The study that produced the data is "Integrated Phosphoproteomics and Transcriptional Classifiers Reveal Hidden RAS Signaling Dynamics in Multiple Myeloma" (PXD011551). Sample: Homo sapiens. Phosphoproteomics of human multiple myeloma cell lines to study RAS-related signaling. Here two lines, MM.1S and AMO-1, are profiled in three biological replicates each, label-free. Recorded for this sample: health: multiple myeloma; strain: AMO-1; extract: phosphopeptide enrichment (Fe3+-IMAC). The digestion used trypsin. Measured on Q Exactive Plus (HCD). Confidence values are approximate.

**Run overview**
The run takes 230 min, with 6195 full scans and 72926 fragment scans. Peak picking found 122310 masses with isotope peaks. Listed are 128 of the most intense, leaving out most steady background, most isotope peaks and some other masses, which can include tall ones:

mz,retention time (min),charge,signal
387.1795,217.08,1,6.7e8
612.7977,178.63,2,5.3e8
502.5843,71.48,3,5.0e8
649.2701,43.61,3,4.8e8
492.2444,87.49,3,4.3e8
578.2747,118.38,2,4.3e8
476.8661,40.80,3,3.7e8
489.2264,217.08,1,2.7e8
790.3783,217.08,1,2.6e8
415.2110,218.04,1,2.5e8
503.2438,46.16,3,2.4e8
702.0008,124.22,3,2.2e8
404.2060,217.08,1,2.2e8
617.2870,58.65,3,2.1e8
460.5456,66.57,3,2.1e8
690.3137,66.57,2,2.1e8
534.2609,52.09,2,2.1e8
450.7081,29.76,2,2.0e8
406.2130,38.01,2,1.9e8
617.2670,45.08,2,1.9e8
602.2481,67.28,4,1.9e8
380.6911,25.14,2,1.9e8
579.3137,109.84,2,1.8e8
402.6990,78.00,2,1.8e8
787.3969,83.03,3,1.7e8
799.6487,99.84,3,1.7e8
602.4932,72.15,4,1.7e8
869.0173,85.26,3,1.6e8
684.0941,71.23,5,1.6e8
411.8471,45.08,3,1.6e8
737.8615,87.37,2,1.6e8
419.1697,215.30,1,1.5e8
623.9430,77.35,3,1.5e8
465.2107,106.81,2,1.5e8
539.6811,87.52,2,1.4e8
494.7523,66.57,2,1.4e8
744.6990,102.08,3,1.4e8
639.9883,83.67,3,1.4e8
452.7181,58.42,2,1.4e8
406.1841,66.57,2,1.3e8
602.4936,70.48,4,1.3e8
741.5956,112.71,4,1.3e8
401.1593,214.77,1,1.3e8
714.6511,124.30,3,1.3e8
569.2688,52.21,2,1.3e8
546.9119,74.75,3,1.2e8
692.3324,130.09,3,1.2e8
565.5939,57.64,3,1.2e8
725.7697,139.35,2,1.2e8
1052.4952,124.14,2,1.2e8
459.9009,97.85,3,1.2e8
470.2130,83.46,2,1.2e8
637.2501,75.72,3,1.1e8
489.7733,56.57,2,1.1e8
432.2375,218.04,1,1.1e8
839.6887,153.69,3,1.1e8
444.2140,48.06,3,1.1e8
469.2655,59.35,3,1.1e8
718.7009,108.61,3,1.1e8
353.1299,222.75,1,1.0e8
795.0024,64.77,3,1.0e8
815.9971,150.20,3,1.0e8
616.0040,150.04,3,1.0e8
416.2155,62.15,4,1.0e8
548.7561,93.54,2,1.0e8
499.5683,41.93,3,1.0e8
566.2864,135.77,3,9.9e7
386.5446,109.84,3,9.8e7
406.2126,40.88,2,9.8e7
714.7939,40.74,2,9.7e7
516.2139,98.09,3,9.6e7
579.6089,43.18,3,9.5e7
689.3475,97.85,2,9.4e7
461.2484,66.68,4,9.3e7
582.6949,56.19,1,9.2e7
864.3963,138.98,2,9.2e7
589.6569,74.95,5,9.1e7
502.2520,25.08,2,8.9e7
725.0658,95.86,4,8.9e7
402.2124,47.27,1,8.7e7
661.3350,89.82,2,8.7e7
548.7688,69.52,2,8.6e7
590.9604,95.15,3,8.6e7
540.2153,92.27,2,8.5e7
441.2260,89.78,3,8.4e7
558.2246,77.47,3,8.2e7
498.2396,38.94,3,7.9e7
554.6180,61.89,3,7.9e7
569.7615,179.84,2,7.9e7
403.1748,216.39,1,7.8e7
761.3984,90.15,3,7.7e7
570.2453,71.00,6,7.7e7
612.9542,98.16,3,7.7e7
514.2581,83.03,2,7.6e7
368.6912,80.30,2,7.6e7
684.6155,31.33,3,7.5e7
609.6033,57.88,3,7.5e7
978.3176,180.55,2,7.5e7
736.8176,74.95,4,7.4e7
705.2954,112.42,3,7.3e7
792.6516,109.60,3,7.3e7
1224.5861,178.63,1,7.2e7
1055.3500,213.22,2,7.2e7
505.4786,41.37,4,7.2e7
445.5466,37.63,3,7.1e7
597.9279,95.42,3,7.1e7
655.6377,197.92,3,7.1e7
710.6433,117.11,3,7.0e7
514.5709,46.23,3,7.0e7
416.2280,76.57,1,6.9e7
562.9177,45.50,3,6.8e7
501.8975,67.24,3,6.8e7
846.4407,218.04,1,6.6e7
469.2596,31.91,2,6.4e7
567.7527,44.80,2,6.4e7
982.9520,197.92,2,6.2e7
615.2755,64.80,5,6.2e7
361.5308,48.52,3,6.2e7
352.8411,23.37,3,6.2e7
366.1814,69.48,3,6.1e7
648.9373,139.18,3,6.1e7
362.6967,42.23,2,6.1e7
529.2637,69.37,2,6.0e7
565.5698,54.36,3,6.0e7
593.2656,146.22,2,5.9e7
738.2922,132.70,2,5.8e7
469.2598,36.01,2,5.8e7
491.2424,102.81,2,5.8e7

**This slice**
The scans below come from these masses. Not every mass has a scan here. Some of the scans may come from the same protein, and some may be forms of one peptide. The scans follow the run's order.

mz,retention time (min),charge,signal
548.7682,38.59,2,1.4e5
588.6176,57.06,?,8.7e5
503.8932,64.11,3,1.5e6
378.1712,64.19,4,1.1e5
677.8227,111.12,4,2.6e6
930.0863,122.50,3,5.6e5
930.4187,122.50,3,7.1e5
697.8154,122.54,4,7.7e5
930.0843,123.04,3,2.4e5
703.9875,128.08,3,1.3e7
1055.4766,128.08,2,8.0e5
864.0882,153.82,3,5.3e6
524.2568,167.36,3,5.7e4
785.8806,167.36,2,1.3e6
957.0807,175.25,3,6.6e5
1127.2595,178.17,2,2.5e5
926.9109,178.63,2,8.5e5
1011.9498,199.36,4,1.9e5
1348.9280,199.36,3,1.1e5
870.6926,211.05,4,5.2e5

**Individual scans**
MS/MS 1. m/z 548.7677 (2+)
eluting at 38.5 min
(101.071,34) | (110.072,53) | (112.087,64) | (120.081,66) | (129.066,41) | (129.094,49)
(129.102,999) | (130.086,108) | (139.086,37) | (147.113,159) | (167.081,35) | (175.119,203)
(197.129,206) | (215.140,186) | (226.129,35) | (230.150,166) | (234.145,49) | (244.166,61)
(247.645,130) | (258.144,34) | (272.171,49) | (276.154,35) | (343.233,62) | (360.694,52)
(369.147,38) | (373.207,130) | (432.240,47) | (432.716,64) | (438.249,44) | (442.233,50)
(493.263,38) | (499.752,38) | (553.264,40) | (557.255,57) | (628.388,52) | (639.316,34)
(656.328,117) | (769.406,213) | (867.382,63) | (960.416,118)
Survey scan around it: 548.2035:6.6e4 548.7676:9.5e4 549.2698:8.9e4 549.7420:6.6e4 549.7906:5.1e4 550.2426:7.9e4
Potential peptides:
- TKIVDS(ph)PEK, 99%
Protein: Kinetochore protein Nuf2 (NUF2, Q9BZD4)
Annotated peaks: y1 at 147.11; y2 at 276.15; y3 at 373.21; y7 at 867.38; b2 at 230.15; b3 at 343.23; y1-H2O at 129.10; y1-NH3 at 130.09; y2-H2O at 258.14; y4-H3PO4 at 442.23; y5-H3PO4 at 557.26; y6-H3PO4 at 656.33; y7-H3PO4 at 769.41

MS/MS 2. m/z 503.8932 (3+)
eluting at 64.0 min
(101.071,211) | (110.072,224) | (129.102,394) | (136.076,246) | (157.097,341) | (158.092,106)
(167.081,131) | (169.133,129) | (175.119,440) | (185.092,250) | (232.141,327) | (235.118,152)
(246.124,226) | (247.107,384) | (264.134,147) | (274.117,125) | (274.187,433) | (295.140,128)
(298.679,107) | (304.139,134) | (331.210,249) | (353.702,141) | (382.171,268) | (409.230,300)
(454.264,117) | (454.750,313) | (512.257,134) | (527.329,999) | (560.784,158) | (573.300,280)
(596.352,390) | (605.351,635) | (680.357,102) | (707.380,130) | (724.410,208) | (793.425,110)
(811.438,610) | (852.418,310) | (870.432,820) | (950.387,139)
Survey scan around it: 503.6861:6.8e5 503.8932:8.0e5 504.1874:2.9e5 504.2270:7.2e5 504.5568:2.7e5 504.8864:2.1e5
Potential peptides:
- QYPDS(ph)PHPVPHR, 99%
Protein: Regulation of nuclear pre-mRNA domain-containing protein 2 (RPRD2, Q5VT52)
Annotated peaks: y1 at 175.12; y3 at 409.23; y5 at 605.35; y1-NH3 at 158.09; y8-H3PO4++ at 454.75; y9-H3PO4++ at 512.26; y10-H3PO4++ at 560.78; b2-H2O at 274.12; a1 at 101.07; a2 at 264.13; imm(H) at 110.07; imm(Y) at 136.08

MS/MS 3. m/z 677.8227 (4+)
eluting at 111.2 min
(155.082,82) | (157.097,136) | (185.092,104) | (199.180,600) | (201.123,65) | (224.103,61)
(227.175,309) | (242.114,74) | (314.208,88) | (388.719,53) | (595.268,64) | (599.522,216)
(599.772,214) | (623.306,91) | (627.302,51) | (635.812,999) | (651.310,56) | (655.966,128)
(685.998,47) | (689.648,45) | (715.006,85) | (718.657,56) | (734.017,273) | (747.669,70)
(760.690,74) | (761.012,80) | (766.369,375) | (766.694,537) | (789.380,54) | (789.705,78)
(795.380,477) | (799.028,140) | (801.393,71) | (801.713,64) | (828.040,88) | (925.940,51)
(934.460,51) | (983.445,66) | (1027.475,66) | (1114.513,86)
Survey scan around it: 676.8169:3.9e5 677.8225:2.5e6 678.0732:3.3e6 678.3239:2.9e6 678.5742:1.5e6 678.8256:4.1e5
Potential peptides:
- IISPGSSTPSSTRS(ph)PPPGRDESYPR, 60%
- IISPGSSTPS(ph)STRSPPPGRDESYPR, 15%
- IISPGSSTPSS(ph)TRSPPPGRDESYPR, 10%
- IISPGSSTPSST(ph)RSPPPGRDESYPR, 5%
Protein: Regulation of nuclear pre-mRNA domain-containing protein 2 (RPRD2, Q5VT52)
Annotated peaks under the best match: y5 at 651.31; y11++ at 635.81; y17++ at 983.45; y17+++ at 655.97; y18+++ at 689.65; y19+++ at 718.66; y20+++ at 747.67; y22+++ at 799.03; y22++++ at 599.52; y23+++ at 828.04; b2 at 227.18; b3 at 314.21; y11-NH3++ at 627.30; y17-H3PO4++ at 934.46; a2 at 199.18; internal-PG at 155.08; internal-SP-CO at 157.10; internal-SP at 185.09; internal-IS at 201.12; internal-SPG-H2O at 224.10; internal-SPG at 242.11; y22++++ iso1 at 599.77

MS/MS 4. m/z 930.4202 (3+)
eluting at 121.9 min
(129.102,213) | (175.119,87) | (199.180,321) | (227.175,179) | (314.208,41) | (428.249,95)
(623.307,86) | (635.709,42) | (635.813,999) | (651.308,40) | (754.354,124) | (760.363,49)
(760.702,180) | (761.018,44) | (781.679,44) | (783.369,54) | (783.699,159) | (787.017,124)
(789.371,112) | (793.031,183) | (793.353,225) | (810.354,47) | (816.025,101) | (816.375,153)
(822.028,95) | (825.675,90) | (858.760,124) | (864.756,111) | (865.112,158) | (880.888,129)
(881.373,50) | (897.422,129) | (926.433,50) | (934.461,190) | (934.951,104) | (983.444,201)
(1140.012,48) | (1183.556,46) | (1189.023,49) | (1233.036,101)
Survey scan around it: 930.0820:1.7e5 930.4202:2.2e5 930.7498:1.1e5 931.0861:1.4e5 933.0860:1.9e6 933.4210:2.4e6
Potential peptides:
- IISPGSST(ph)PSSTRS(ph)PPPGRDESYPR at M+1, 45%
- IISPGS(ph)STPSSTRS(ph)PPPGRDESYPR at M+1, 15%
- IISPGSS(ph)TPSSTRS(ph)PPPGRDESYPR at M+1, 5%
Protein: Regulation of nuclear pre-mRNA domain-containing protein 2 (RPRD2, Q5VT52), if the peptide is right
Annotated peaks under the best match: y1 at 175.12; y5 at 651.31; y11++ at 635.81; y17++ at 983.44; b2 at 227.18; b3 at 314.21; y17-H3PO4++ at 934.46; y22-H3PO4++ at 1189.02; a2 at 199.18; parent-H3PO4+++ at 897.42

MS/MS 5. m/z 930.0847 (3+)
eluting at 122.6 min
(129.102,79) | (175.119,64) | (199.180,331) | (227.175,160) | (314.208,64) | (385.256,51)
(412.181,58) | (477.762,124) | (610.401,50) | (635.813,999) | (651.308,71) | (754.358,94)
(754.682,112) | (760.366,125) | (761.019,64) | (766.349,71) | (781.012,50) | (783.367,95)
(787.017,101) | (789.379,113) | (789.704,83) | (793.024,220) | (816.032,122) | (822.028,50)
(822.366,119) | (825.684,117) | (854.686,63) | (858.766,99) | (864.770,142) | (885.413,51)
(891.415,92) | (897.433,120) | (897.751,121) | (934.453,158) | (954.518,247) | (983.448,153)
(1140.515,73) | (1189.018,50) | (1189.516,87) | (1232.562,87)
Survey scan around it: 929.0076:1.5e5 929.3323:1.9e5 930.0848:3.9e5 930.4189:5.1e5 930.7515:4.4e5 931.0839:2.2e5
Potential peptides:
- IISPGSST(ph)PSSTRS(ph)PPPGRDESYPR, 45%
- IISPGS(ph)STPSSTRS(ph)PPPGRDESYPR, 20%
- IISPGSS(ph)TPSSTRS(ph)PPPGRDESYPR, 5%
- IISPGSST(ph)PSS(ph)TRSPPPGRDESYPR, 5%
Protein: Regulation of nuclear pre-mRNA domain-containing protein 2 (RPRD2, Q5VT52), if the peptide is right
Annotated peaks under the best match: y1 at 175.12; y5 at 651.31; y6 at 766.35; y11++ at 635.81; y15++ at 891.42; y17++ at 983.45; y21++ at 1189.52; y22+++ at 825.68; b2 at 227.18; b3 at 314.21; y17-H3PO4++ at 934.45; y21-H3PO4++ at 1140.52; y22-H3PO4++ at 1189.02; y23-H3PO4++ at 1232.56; a2 at 199.18; parent-H3PO4+++ at 897.43

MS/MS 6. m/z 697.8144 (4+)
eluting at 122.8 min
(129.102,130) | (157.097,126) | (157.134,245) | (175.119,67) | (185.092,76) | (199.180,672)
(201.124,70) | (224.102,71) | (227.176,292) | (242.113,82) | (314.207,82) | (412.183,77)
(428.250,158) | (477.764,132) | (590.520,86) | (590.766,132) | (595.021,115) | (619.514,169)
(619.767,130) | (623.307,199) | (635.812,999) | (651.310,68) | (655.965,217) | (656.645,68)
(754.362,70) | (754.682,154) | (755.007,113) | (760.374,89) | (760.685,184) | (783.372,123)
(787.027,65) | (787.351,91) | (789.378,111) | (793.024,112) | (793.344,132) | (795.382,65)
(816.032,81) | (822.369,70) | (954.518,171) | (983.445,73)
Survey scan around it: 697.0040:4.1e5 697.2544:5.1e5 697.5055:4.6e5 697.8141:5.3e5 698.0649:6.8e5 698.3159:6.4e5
Potential peptides:
- IISPGSST(ph)PSSTRS(ph)PPPGRDESYPR, 30%
- IISPGS(ph)STPSSTRS(ph)PPPGRDESYPR, 15%
- IISPGSS(ph)TPSSTRS(ph)PPPGRDESYPR, 15%
- IIS(ph)PGSSTPSSTRS(ph)PPPGRDESYPR, 5%
Protein: Regulation of nuclear pre-mRNA domain-containing protein 2 (RPRD2, Q5VT52), if the peptide is right
Annotated peaks under the best match: y1 at 175.12; y5 at 651.31; y11++ at 635.81; y17++ at 983.45; y17+++ at 655.97; y22++++ at 619.51; b2 at 227.18; b3 at 314.21; a2 at 199.18; internal-SP-CO at 157.10; internal-SP at 185.09; internal-IS at 201.12; internal-SPG-H2O at 224.10; internal-SPG at 242.11; y22++++ iso1 at 619.77

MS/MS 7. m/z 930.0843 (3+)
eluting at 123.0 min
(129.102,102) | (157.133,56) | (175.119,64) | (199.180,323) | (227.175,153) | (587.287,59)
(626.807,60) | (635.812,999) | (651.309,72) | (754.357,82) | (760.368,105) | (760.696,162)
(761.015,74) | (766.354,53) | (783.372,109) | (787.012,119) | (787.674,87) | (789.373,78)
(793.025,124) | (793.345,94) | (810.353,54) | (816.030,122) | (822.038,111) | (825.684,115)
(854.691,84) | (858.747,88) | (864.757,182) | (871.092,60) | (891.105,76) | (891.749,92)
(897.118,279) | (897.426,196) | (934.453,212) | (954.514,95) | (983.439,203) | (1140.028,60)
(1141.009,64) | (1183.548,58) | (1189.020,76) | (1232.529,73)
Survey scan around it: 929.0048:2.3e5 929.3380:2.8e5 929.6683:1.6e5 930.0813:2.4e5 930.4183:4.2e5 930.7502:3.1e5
Potential peptides:
- IISPGSST(ph)PSSTRS(ph)PPPGRDESYPR, 35%
- IIS(ph)PGSSTPSSTRS(ph)PPPGRDESYPR, 20%
- IISPGS(ph)STPSSTRS(ph)PPPGRDESYPR, 10%
- IISPGSS(ph)TPSSTRS(ph)PPPGRDESYPR, 5%
Protein: Regulation of nuclear pre-mRNA domain-containing protein 2 (RPRD2, Q5VT52), if the peptide is right
Annotated peaks under the best match: y1 at 175.12; y5 at 651.31; y10++ at 587.29; y11++ at 635.81; y17++ at 983.44; y22+++ at 825.68; y23+++ at 854.69; b2 at 227.18; y11-H2O++ at 626.81; y17-H3PO4++ at 934.45; a2 at 199.18; parent-H3PO4+++ at 897.43

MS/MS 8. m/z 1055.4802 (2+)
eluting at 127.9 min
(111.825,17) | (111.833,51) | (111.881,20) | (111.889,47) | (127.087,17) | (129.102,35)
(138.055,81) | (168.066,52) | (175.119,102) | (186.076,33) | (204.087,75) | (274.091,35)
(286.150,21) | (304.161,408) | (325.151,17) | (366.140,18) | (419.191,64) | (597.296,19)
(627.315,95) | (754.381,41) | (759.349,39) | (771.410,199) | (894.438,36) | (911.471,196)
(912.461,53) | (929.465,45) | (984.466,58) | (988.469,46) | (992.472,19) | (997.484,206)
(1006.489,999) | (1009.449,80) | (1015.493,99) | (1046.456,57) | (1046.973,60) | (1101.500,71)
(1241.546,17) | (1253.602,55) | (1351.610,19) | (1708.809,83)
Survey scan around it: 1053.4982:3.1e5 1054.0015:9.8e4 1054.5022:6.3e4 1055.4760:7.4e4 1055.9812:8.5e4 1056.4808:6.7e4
Potential peptides:
- GPTSTSIDNIDGT(ph)PVRDER, 90%
Protein: Regulation of nuclear pre-mRNA domain-containing protein 2 (RPRD2, Q5VT52)
Annotated peaks: y1 at 175.12; y2 at 304.16; y3 at 419.19; y6 at 771.41; y8 at 1009.45; y11 at 1351.61; b8 at 759.35; b11 at 1101.50; y2-H2O at 286.15; y6-NH3 at 754.38; y8-H3PO4 at 911.47; y11-H3PO4 at 1253.60; y11-H3PO4++ at 627.32; y17-H3PO4++ at 929.47; b4-H2O at 325.15; b13-H3PO4 at 1241.55; b17-H3PO4 at 1708.81; a2 at 127.09; parent-H3PO4++ at 1006.49; parent-H2O++ at 1046.46; parent-NH3++ at 1046.97; internal-PVRDE at 597.30

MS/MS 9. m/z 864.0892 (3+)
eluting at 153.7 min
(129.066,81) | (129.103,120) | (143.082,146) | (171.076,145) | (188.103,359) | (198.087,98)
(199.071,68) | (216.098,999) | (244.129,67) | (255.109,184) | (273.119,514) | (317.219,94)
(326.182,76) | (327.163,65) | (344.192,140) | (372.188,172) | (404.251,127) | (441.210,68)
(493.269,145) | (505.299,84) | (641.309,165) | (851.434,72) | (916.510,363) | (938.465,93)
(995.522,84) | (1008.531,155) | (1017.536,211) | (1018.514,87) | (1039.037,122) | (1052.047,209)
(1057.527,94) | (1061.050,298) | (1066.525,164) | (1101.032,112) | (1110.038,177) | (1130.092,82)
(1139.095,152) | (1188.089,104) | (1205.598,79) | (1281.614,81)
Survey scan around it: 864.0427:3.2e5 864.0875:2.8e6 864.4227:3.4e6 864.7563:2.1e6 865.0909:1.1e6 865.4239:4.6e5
Potential peptides:
- NTGVSPASRPSPGTPTS(ph)PSNLTSGLK, 85%
Protein: Regulation of nuclear pre-mRNA domain-containing protein 2 (RPRD2, Q5VT52)
Annotated peaks: y3 at 317.22; y4 at 404.25; y5 at 505.30; y9 at 916.51; y12 at 1281.61; y12++ at 641.31; y21++ at 1066.53; y22++ at 1110.04; y24++ at 1188.09; b2 at 216.10; b3 at 273.12; b4 at 372.19; y1-H2O at 129.10; y10-H3PO4++ at 493.27; y21-H3PO4++ at 1017.54; y21-H2O++ at 1057.53; y22-H3PO4++ at 1061.05; y22-H2O++ at 1101.03; y24-H3PO4++ at 1139.10; b2-H2O at 198.09; b2-NH3 at 199.07; b3-H2O at 255.11; b5-H2O at 441.21; a2 at 188.10; a4 at 344.19; internal-GVS at 244.13

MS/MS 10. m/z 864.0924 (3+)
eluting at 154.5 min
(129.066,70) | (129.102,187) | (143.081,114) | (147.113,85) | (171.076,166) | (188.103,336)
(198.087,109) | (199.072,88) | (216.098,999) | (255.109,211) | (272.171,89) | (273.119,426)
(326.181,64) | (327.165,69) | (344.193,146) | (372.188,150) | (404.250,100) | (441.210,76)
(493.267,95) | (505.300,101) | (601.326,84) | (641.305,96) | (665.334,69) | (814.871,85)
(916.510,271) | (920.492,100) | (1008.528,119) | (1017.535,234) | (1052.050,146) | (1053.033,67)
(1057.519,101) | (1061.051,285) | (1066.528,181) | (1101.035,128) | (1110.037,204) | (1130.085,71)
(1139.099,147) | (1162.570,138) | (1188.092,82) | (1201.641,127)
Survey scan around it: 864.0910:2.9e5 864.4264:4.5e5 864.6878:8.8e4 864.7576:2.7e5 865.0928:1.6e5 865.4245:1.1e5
Same precursor as scan 9. A modification may sit on another residue here, which would move the fragments between the two sites. The peaks in common include that scan's b3, b4, y4, y5, y9, y21++, y22++ and y24++.
Potential peptides:
- NTGVSPASRPS(ph)PGTPTSPSNLTSGLK, 60%
- NTGVSPASRPSPGT(ph)PTSPSNLTSGLK, 20%
- NTGVSPAS(ph)RPSPGTPTSPSNLTSGLK, 10%
Protein: Regulation of nuclear pre-mRNA domain-containing protein 2 (RPRD2, Q5VT52)
Annotated peaks under the best match: y1 at 147.11; y4 at 404.25; y5 at 505.30; y9 at 916.51; y12 at 1201.64; y12++ at 601.33; y21++ at 1066.53; y22++ at 1110.04; y24++ at 1188.09; b2 at 216.10; b3 at 273.12; b4 at 372.19; y1-H2O at 129.10; y10-H2O++ at 493.27; y21-H3PO4++ at 1017.54; y21-H2O++ at 1057.52; y22-H3PO4++ at 1061.05; y22-H2O++ at 1101.04; y24-H3PO4++ at 1139.10; b2-H2O at 198.09; b2-NH3 at 199.07; b3-H2O at 255.11; b5-H2O at 441.21; a2 at 188.10; a4 at 344.19

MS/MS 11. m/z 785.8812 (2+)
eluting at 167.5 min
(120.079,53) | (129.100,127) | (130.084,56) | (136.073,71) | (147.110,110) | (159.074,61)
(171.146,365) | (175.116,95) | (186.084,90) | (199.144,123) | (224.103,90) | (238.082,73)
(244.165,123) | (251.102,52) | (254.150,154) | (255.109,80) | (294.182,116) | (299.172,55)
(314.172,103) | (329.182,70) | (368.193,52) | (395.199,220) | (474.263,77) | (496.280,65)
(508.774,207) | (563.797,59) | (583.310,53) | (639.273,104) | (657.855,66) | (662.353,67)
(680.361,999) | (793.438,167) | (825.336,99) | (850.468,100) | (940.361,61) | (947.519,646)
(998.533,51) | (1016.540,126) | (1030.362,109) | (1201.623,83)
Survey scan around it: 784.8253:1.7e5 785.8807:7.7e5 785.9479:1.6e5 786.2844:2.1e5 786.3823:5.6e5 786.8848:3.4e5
Potential peptides:
- ASIGQS(ph)PGLPSTTFK, 99%
Protein: Regulation of nuclear pre-mRNA domain-containing protein 2 (RPRD2, Q5VT52)
Annotated peaks: y1 at 147.11; y2 at 294.18; y4 at 496.28; y5 at 583.31; y6 at 680.36; y7 at 793.44; y8 at 850.47; y9 at 947.52; y9++ at 474.26; b2 at 159.07; b4 at 329.18; y1-NH3 at 130.08; y6-H2O at 662.35; y10-H3PO4 at 1016.54; y10-H3PO4++ at 508.77; y12-H3PO4 at 1201.62; y13-H3PO4++ at 657.86; b3-H2O at 254.15; a3 at 244.17; internal-IGQ at 299.17; imm(F) at 120.08

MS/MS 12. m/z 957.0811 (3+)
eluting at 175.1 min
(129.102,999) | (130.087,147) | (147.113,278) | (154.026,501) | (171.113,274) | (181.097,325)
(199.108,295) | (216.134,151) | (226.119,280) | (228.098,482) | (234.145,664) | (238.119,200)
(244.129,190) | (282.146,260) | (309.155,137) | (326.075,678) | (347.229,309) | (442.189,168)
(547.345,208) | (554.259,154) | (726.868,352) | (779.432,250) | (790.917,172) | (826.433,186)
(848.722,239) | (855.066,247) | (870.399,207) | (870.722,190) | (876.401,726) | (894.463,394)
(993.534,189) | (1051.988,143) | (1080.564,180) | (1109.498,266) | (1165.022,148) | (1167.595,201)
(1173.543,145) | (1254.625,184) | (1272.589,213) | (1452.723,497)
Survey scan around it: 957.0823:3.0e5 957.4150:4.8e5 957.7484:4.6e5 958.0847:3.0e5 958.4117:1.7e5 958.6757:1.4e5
Potential peptides:
- SGT(ph)PTQDEM(ox)MDKPTSSSVDTMSLLSK, 55%
- SGT(ph)PTQDEMM(ox)DKPTSSSVDTMSLLSK, 35%
- S(ph)GTPTQDEMM(ox)DKPTSSSVDTMSLLSK, 5%
Protein: Regulation of nuclear pre-mRNA domain-containing protein 2 (RPRD2, Q5VT52)
Annotated peaks under the best match: y1 at 147.11; y2 at 234.15; y3 at 347.23; y5 at 547.35; y7 at 779.43; y8 at 894.46; y9 at 993.53; y10 at 1080.56; y11 at 1167.60; y12 at 1254.63; y14 at 1452.72; y14++ at 726.87; y15++ at 790.92; y19++ at 1051.99; y20++ at 1109.50; y21++ at 1173.54; y23++ at 1272.59; y23+++ at 848.72; b3 at 326.08; y1-H2O at 129.10; y1-NH3 at 130.09; y2-H2O at 216.13; y21-NH3++ at 1165.02; b3-H3PO4 at 228.10; b6-H3PO4 at 554.26; internal-PT-CO at 171.11; internal-PT-H2O at 181.10; internal-PT at 199.11; internal-DK at 244.13

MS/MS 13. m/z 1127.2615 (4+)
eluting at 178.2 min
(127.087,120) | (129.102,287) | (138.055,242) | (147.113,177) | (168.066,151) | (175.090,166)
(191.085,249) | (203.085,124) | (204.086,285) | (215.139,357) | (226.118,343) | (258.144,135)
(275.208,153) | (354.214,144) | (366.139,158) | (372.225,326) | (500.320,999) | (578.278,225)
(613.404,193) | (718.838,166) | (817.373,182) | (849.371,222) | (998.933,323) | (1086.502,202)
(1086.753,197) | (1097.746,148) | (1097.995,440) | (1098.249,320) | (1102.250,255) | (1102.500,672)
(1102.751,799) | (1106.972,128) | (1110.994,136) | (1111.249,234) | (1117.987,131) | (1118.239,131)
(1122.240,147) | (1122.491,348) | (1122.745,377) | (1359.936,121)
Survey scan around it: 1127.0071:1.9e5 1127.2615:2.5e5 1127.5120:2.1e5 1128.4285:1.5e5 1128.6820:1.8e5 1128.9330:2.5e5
Potential peptides:
- ELSNSVSTYRPFGLGSES(ph)PYKQPSDGM(ox)ERPSSLMDSSQEK at M+2, 15%
- ELSNSVSTYRPFGLGS(ph)ESPYKQPSDGMERPSSLM(ox)DSSQEK at M+2, 10%
- ELSNS(ph)VSTYRPFGLGSESPYKQPSDGM(ox)ERPSSLMDSSQEK at M+2, 5%
- ELS(ph)NSVSTYRPFGLGSESPYKQPSDGM(ox)ERPSSLMDSSQEK at M+2, 5%
Protein: Regulation of nuclear pre-mRNA domain-containing protein 2 (RPRD2, Q5VT52), if the peptide is right
Annotated peaks under the best match: y1 at 147.11; y5 at 578.28; y15++ at 849.37; y18++ at 998.93; y1-H2O at 129.10; y2-H2O at 258.14; y15-CH4SO++ at 817.37; b20-NH3++ at 1117.99; a2 at 215.14; parent-H3PO4++++ at 1102.25; parent-H2O++++ at 1122.24; parent-NH3++++ at 1122.49; internal-KQP at 354.21; parent-H3PO4++++ iso1 at 1102.50; parent-H3PO4++++ iso2 at 1102.75; parent-NH3++++ iso1 at 1122.75

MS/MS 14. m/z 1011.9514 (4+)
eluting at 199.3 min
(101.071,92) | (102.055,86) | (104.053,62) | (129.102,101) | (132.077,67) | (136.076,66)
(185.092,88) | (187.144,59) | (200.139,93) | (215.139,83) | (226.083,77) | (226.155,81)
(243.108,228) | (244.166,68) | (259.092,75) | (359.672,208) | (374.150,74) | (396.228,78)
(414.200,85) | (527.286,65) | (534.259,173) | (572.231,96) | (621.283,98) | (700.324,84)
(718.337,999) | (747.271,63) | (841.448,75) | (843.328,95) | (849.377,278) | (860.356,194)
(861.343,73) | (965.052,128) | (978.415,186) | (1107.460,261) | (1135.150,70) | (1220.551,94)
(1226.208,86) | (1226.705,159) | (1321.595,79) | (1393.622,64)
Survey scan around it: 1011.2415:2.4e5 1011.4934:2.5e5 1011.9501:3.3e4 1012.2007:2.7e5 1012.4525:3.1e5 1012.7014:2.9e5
Potential peptides:
- NQMGDSNISS(ph)PGLQPSTQLSNLGSTETLEEMPSGSQDK, 45%
- NQMGDSNISSPGLQPS(ph)TQLSNLGSTETLEEMPSGSQDK, 10%
- NQMGDSNISSPGLQPSTQLS(ph)NLGSTETLEEMPSGSQDK, 10%
- NQMGDSNISSPGLQPSTQLSNLGS(ph)TETLEEMPSGSQDK, 10%
Protein: mRNA-decapping enzyme 1A (DCP1A, Q9NPI6), if the peptide is right
Annotated peaks under the best match: y6 at 621.28; y7 at 718.34; y7++ at 359.67; y8 at 849.38; y9 at 978.42; y10 at 1107.46; y11 at 1220.55; y12 at 1321.60; b2 at 243.11; b3 at 374.15; b7 at 747.27; b8 at 860.36; y1-H2O at 129.10; y7-H2O at 700.32; b2-NH3 at 226.08; b8-NH3 at 843.33; internal-PS at 185.09; internal-TL-CO at 187.14; internal-TL at 215.14; internal-EE at 259.09; internal-QPST at 414.20; internal-PSTQL at 527.29; internal-PSGSQD at 572.23; imm(Q) at 101.07; imm(E) at 102.06; imm(M) at 104.05

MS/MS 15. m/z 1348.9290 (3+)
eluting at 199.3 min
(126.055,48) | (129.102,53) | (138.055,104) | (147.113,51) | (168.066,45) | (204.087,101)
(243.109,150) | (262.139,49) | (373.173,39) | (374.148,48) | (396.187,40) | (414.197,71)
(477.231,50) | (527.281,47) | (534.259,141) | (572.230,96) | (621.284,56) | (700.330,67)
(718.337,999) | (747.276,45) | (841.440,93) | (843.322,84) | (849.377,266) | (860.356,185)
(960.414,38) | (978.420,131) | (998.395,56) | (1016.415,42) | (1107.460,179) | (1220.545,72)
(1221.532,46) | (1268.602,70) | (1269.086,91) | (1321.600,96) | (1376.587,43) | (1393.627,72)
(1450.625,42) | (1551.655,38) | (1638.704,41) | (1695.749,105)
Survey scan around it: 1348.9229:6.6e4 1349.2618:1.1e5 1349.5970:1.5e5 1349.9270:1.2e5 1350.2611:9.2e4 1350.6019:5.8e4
Potential peptides:
- NQMGDSNISS(ph)PGLQPSTQLSNLGSTETLEEMPSGSQDK, 80%
- NQMGDSNIS(ph)SPGLQPSTQLSNLGSTETLEEMPSGSQDK, 10%
Protein: mRNA-decapping enzyme 1A (DCP1A, Q9NPI6)
Annotated peaks under the best match: y1 at 147.11; y2 at 262.14; y4 at 477.23; y5 at 534.26; y6 at 621.28; y7 at 718.34; y8 at 849.38; y9 at 978.42; y10 at 1107.46; y11 at 1220.55; y12 at 1321.60; y13 at 1450.63; y15 at 1638.70; y16 at 1695.75; y24++ at 1268.60; b2 at 243.11; b3 at 374.15; b7 at 747.28; b8 at 860.36; y1-H2O at 129.10; y3-NH3 at 373.17; y7-H2O at 700.33; y9-H2O at 960.41; b8-NH3 at 843.32; b10-H3PO4 at 1016.42; internal-QPST at 414.20; internal-PSTQL at 527.28; internal-PSGSQD at 572.23

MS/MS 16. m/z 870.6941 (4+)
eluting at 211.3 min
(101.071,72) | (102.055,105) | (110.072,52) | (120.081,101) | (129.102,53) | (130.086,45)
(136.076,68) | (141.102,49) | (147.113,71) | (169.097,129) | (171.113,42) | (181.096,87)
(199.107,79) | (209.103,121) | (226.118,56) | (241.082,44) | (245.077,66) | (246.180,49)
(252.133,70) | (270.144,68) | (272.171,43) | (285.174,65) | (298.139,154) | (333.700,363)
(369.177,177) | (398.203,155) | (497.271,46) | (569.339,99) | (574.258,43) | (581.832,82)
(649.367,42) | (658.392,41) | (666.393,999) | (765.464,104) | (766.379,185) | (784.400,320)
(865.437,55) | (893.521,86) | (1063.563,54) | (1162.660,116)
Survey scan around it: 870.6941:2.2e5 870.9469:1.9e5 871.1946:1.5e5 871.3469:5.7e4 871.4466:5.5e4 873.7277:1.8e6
Potential peptides:
- HAPTYTIPLS(ph)PVLS(ph)PTLPAEAPTAQVPPSLPR at M+1, 75%
- HAPTYTIPLS(ph)PVLSPT(ph)LPAEAPTAQVPPSLPR at M+1, 10%
Protein: mRNA-decapping enzyme 1A (DCP1A, Q9NPI6)
Annotated peaks under the best match: y2 at 272.17; y5 at 569.34; y5++ at 285.17; y6 at 666.39; y6++ at 333.70; y7 at 765.46; y8 at 893.52; y11 at 1162.66; y11++ at 581.83; b2 at 209.10; b7 at 784.40; y6-NH3 at 649.37; b7-H2O at 766.38; b10-H3PO4 at 1063.56; internal-AP-CO at 141.10; internal-AP at 169.10; internal-PT-CO at 171.11; internal-PT-H2O at 181.10; internal-PT at 199.11; internal-APT-H2O at 252.13; internal-APT at 270.14; internal-PAE at 298.14; internal-PAEA at 369.18; internal-PTAQ at 398.20; internal-PTAQV at 497.27; imm(Q) at 101.07; imm(E) at 102.06; imm(H) at 110.07; imm(Y) at 136.08

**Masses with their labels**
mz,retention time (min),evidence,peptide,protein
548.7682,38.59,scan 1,TKIVDS(ph)PEK,NUF2
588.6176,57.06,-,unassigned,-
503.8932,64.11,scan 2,QYPDS(ph)PHPVPHR,RPRD2
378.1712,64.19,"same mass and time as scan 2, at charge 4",QYPDS(ph)PHPVPHR,RPRD2
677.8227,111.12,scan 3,IISPGSSTPSSTRS(ph)PPPGRDESYPR (site uncertain),RPRD2
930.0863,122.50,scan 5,IISPGSST(ph)PSSTRS(ph)PPPGRDESYPR (only a guess),"RPRD2, if the peptide is right"
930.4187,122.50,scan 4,IISPGSST(ph)PSSTRS(ph)PPPGRDESYPR at M+1 (only a guess),"RPRD2, if the peptide is right"
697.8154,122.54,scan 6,IISPGSST(ph)PSSTRS(ph)PPPGRDESYPR (only a guess),"RPRD2, if the peptide is right"
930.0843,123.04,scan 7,IISPGSST(ph)PSSTRS(ph)PPPGRDESYPR (only a guess),"RPRD2, if the peptide is right"
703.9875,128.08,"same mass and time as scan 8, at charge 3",GPTSTSIDNIDGT(ph)PVRDER,RPRD2
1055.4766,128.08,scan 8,GPTSTSIDNIDGT(ph)PVRDER,RPRD2
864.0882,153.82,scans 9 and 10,NTGVSPASRPSPGTPTS(ph)PSNLTSGLK,RPRD2
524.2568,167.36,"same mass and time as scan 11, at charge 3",ASIGQS(ph)PGLPSTTFK,RPRD2
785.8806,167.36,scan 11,ASIGQS(ph)PGLPSTTFK,RPRD2
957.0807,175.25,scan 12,SGT(ph)PTQDEM(ox)MDKPTSSSVDTMSLLSK (site uncertain),RPRD2
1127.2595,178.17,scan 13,ELSNSVSTYRPFGLGSES(ph)PYKQPSDGM(ox)ERPSSLMDSSQEK at M+2 (only a guess),"RPRD2, if the peptide is right"
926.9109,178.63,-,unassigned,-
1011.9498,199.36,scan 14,NQMGDSNISS(ph)PGLQPSTQLSNLGSTETLEEMPSGSQDK (only a guess),"DCP1A, if the peptide is right"
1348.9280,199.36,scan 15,NQMGDSNISS(ph)PGLQPSTQLSNLGSTETLEEMPSGSQDK (site uncertain),DCP1A
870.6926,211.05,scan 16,HAPTYTIPLS(ph)PVLS(ph)PTLPAEAPTAQVPPSLPR at M+1 (site uncertain),DCP1A

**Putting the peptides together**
- Scans 2, 3, 8, 9, 10, 11 and 12: 6 peptides of Regulation of nuclear pre-mRNA domain-containing protein 2 (RPRD2, Q5VT52). These scans cover residues 469-494, 609-623, 711-780 and 961-972 of its 1461 residues. Scans 4, 5, 6, 7 and 13 may belong here too.
- Scans 15 and 16: 2 peptides of mRNA-decapping enzyme 1A (DCP1A, Q9NPI6). These scans cover residues 171-208 and 306-337 of its 582 residues. Scan 14 may belong here too.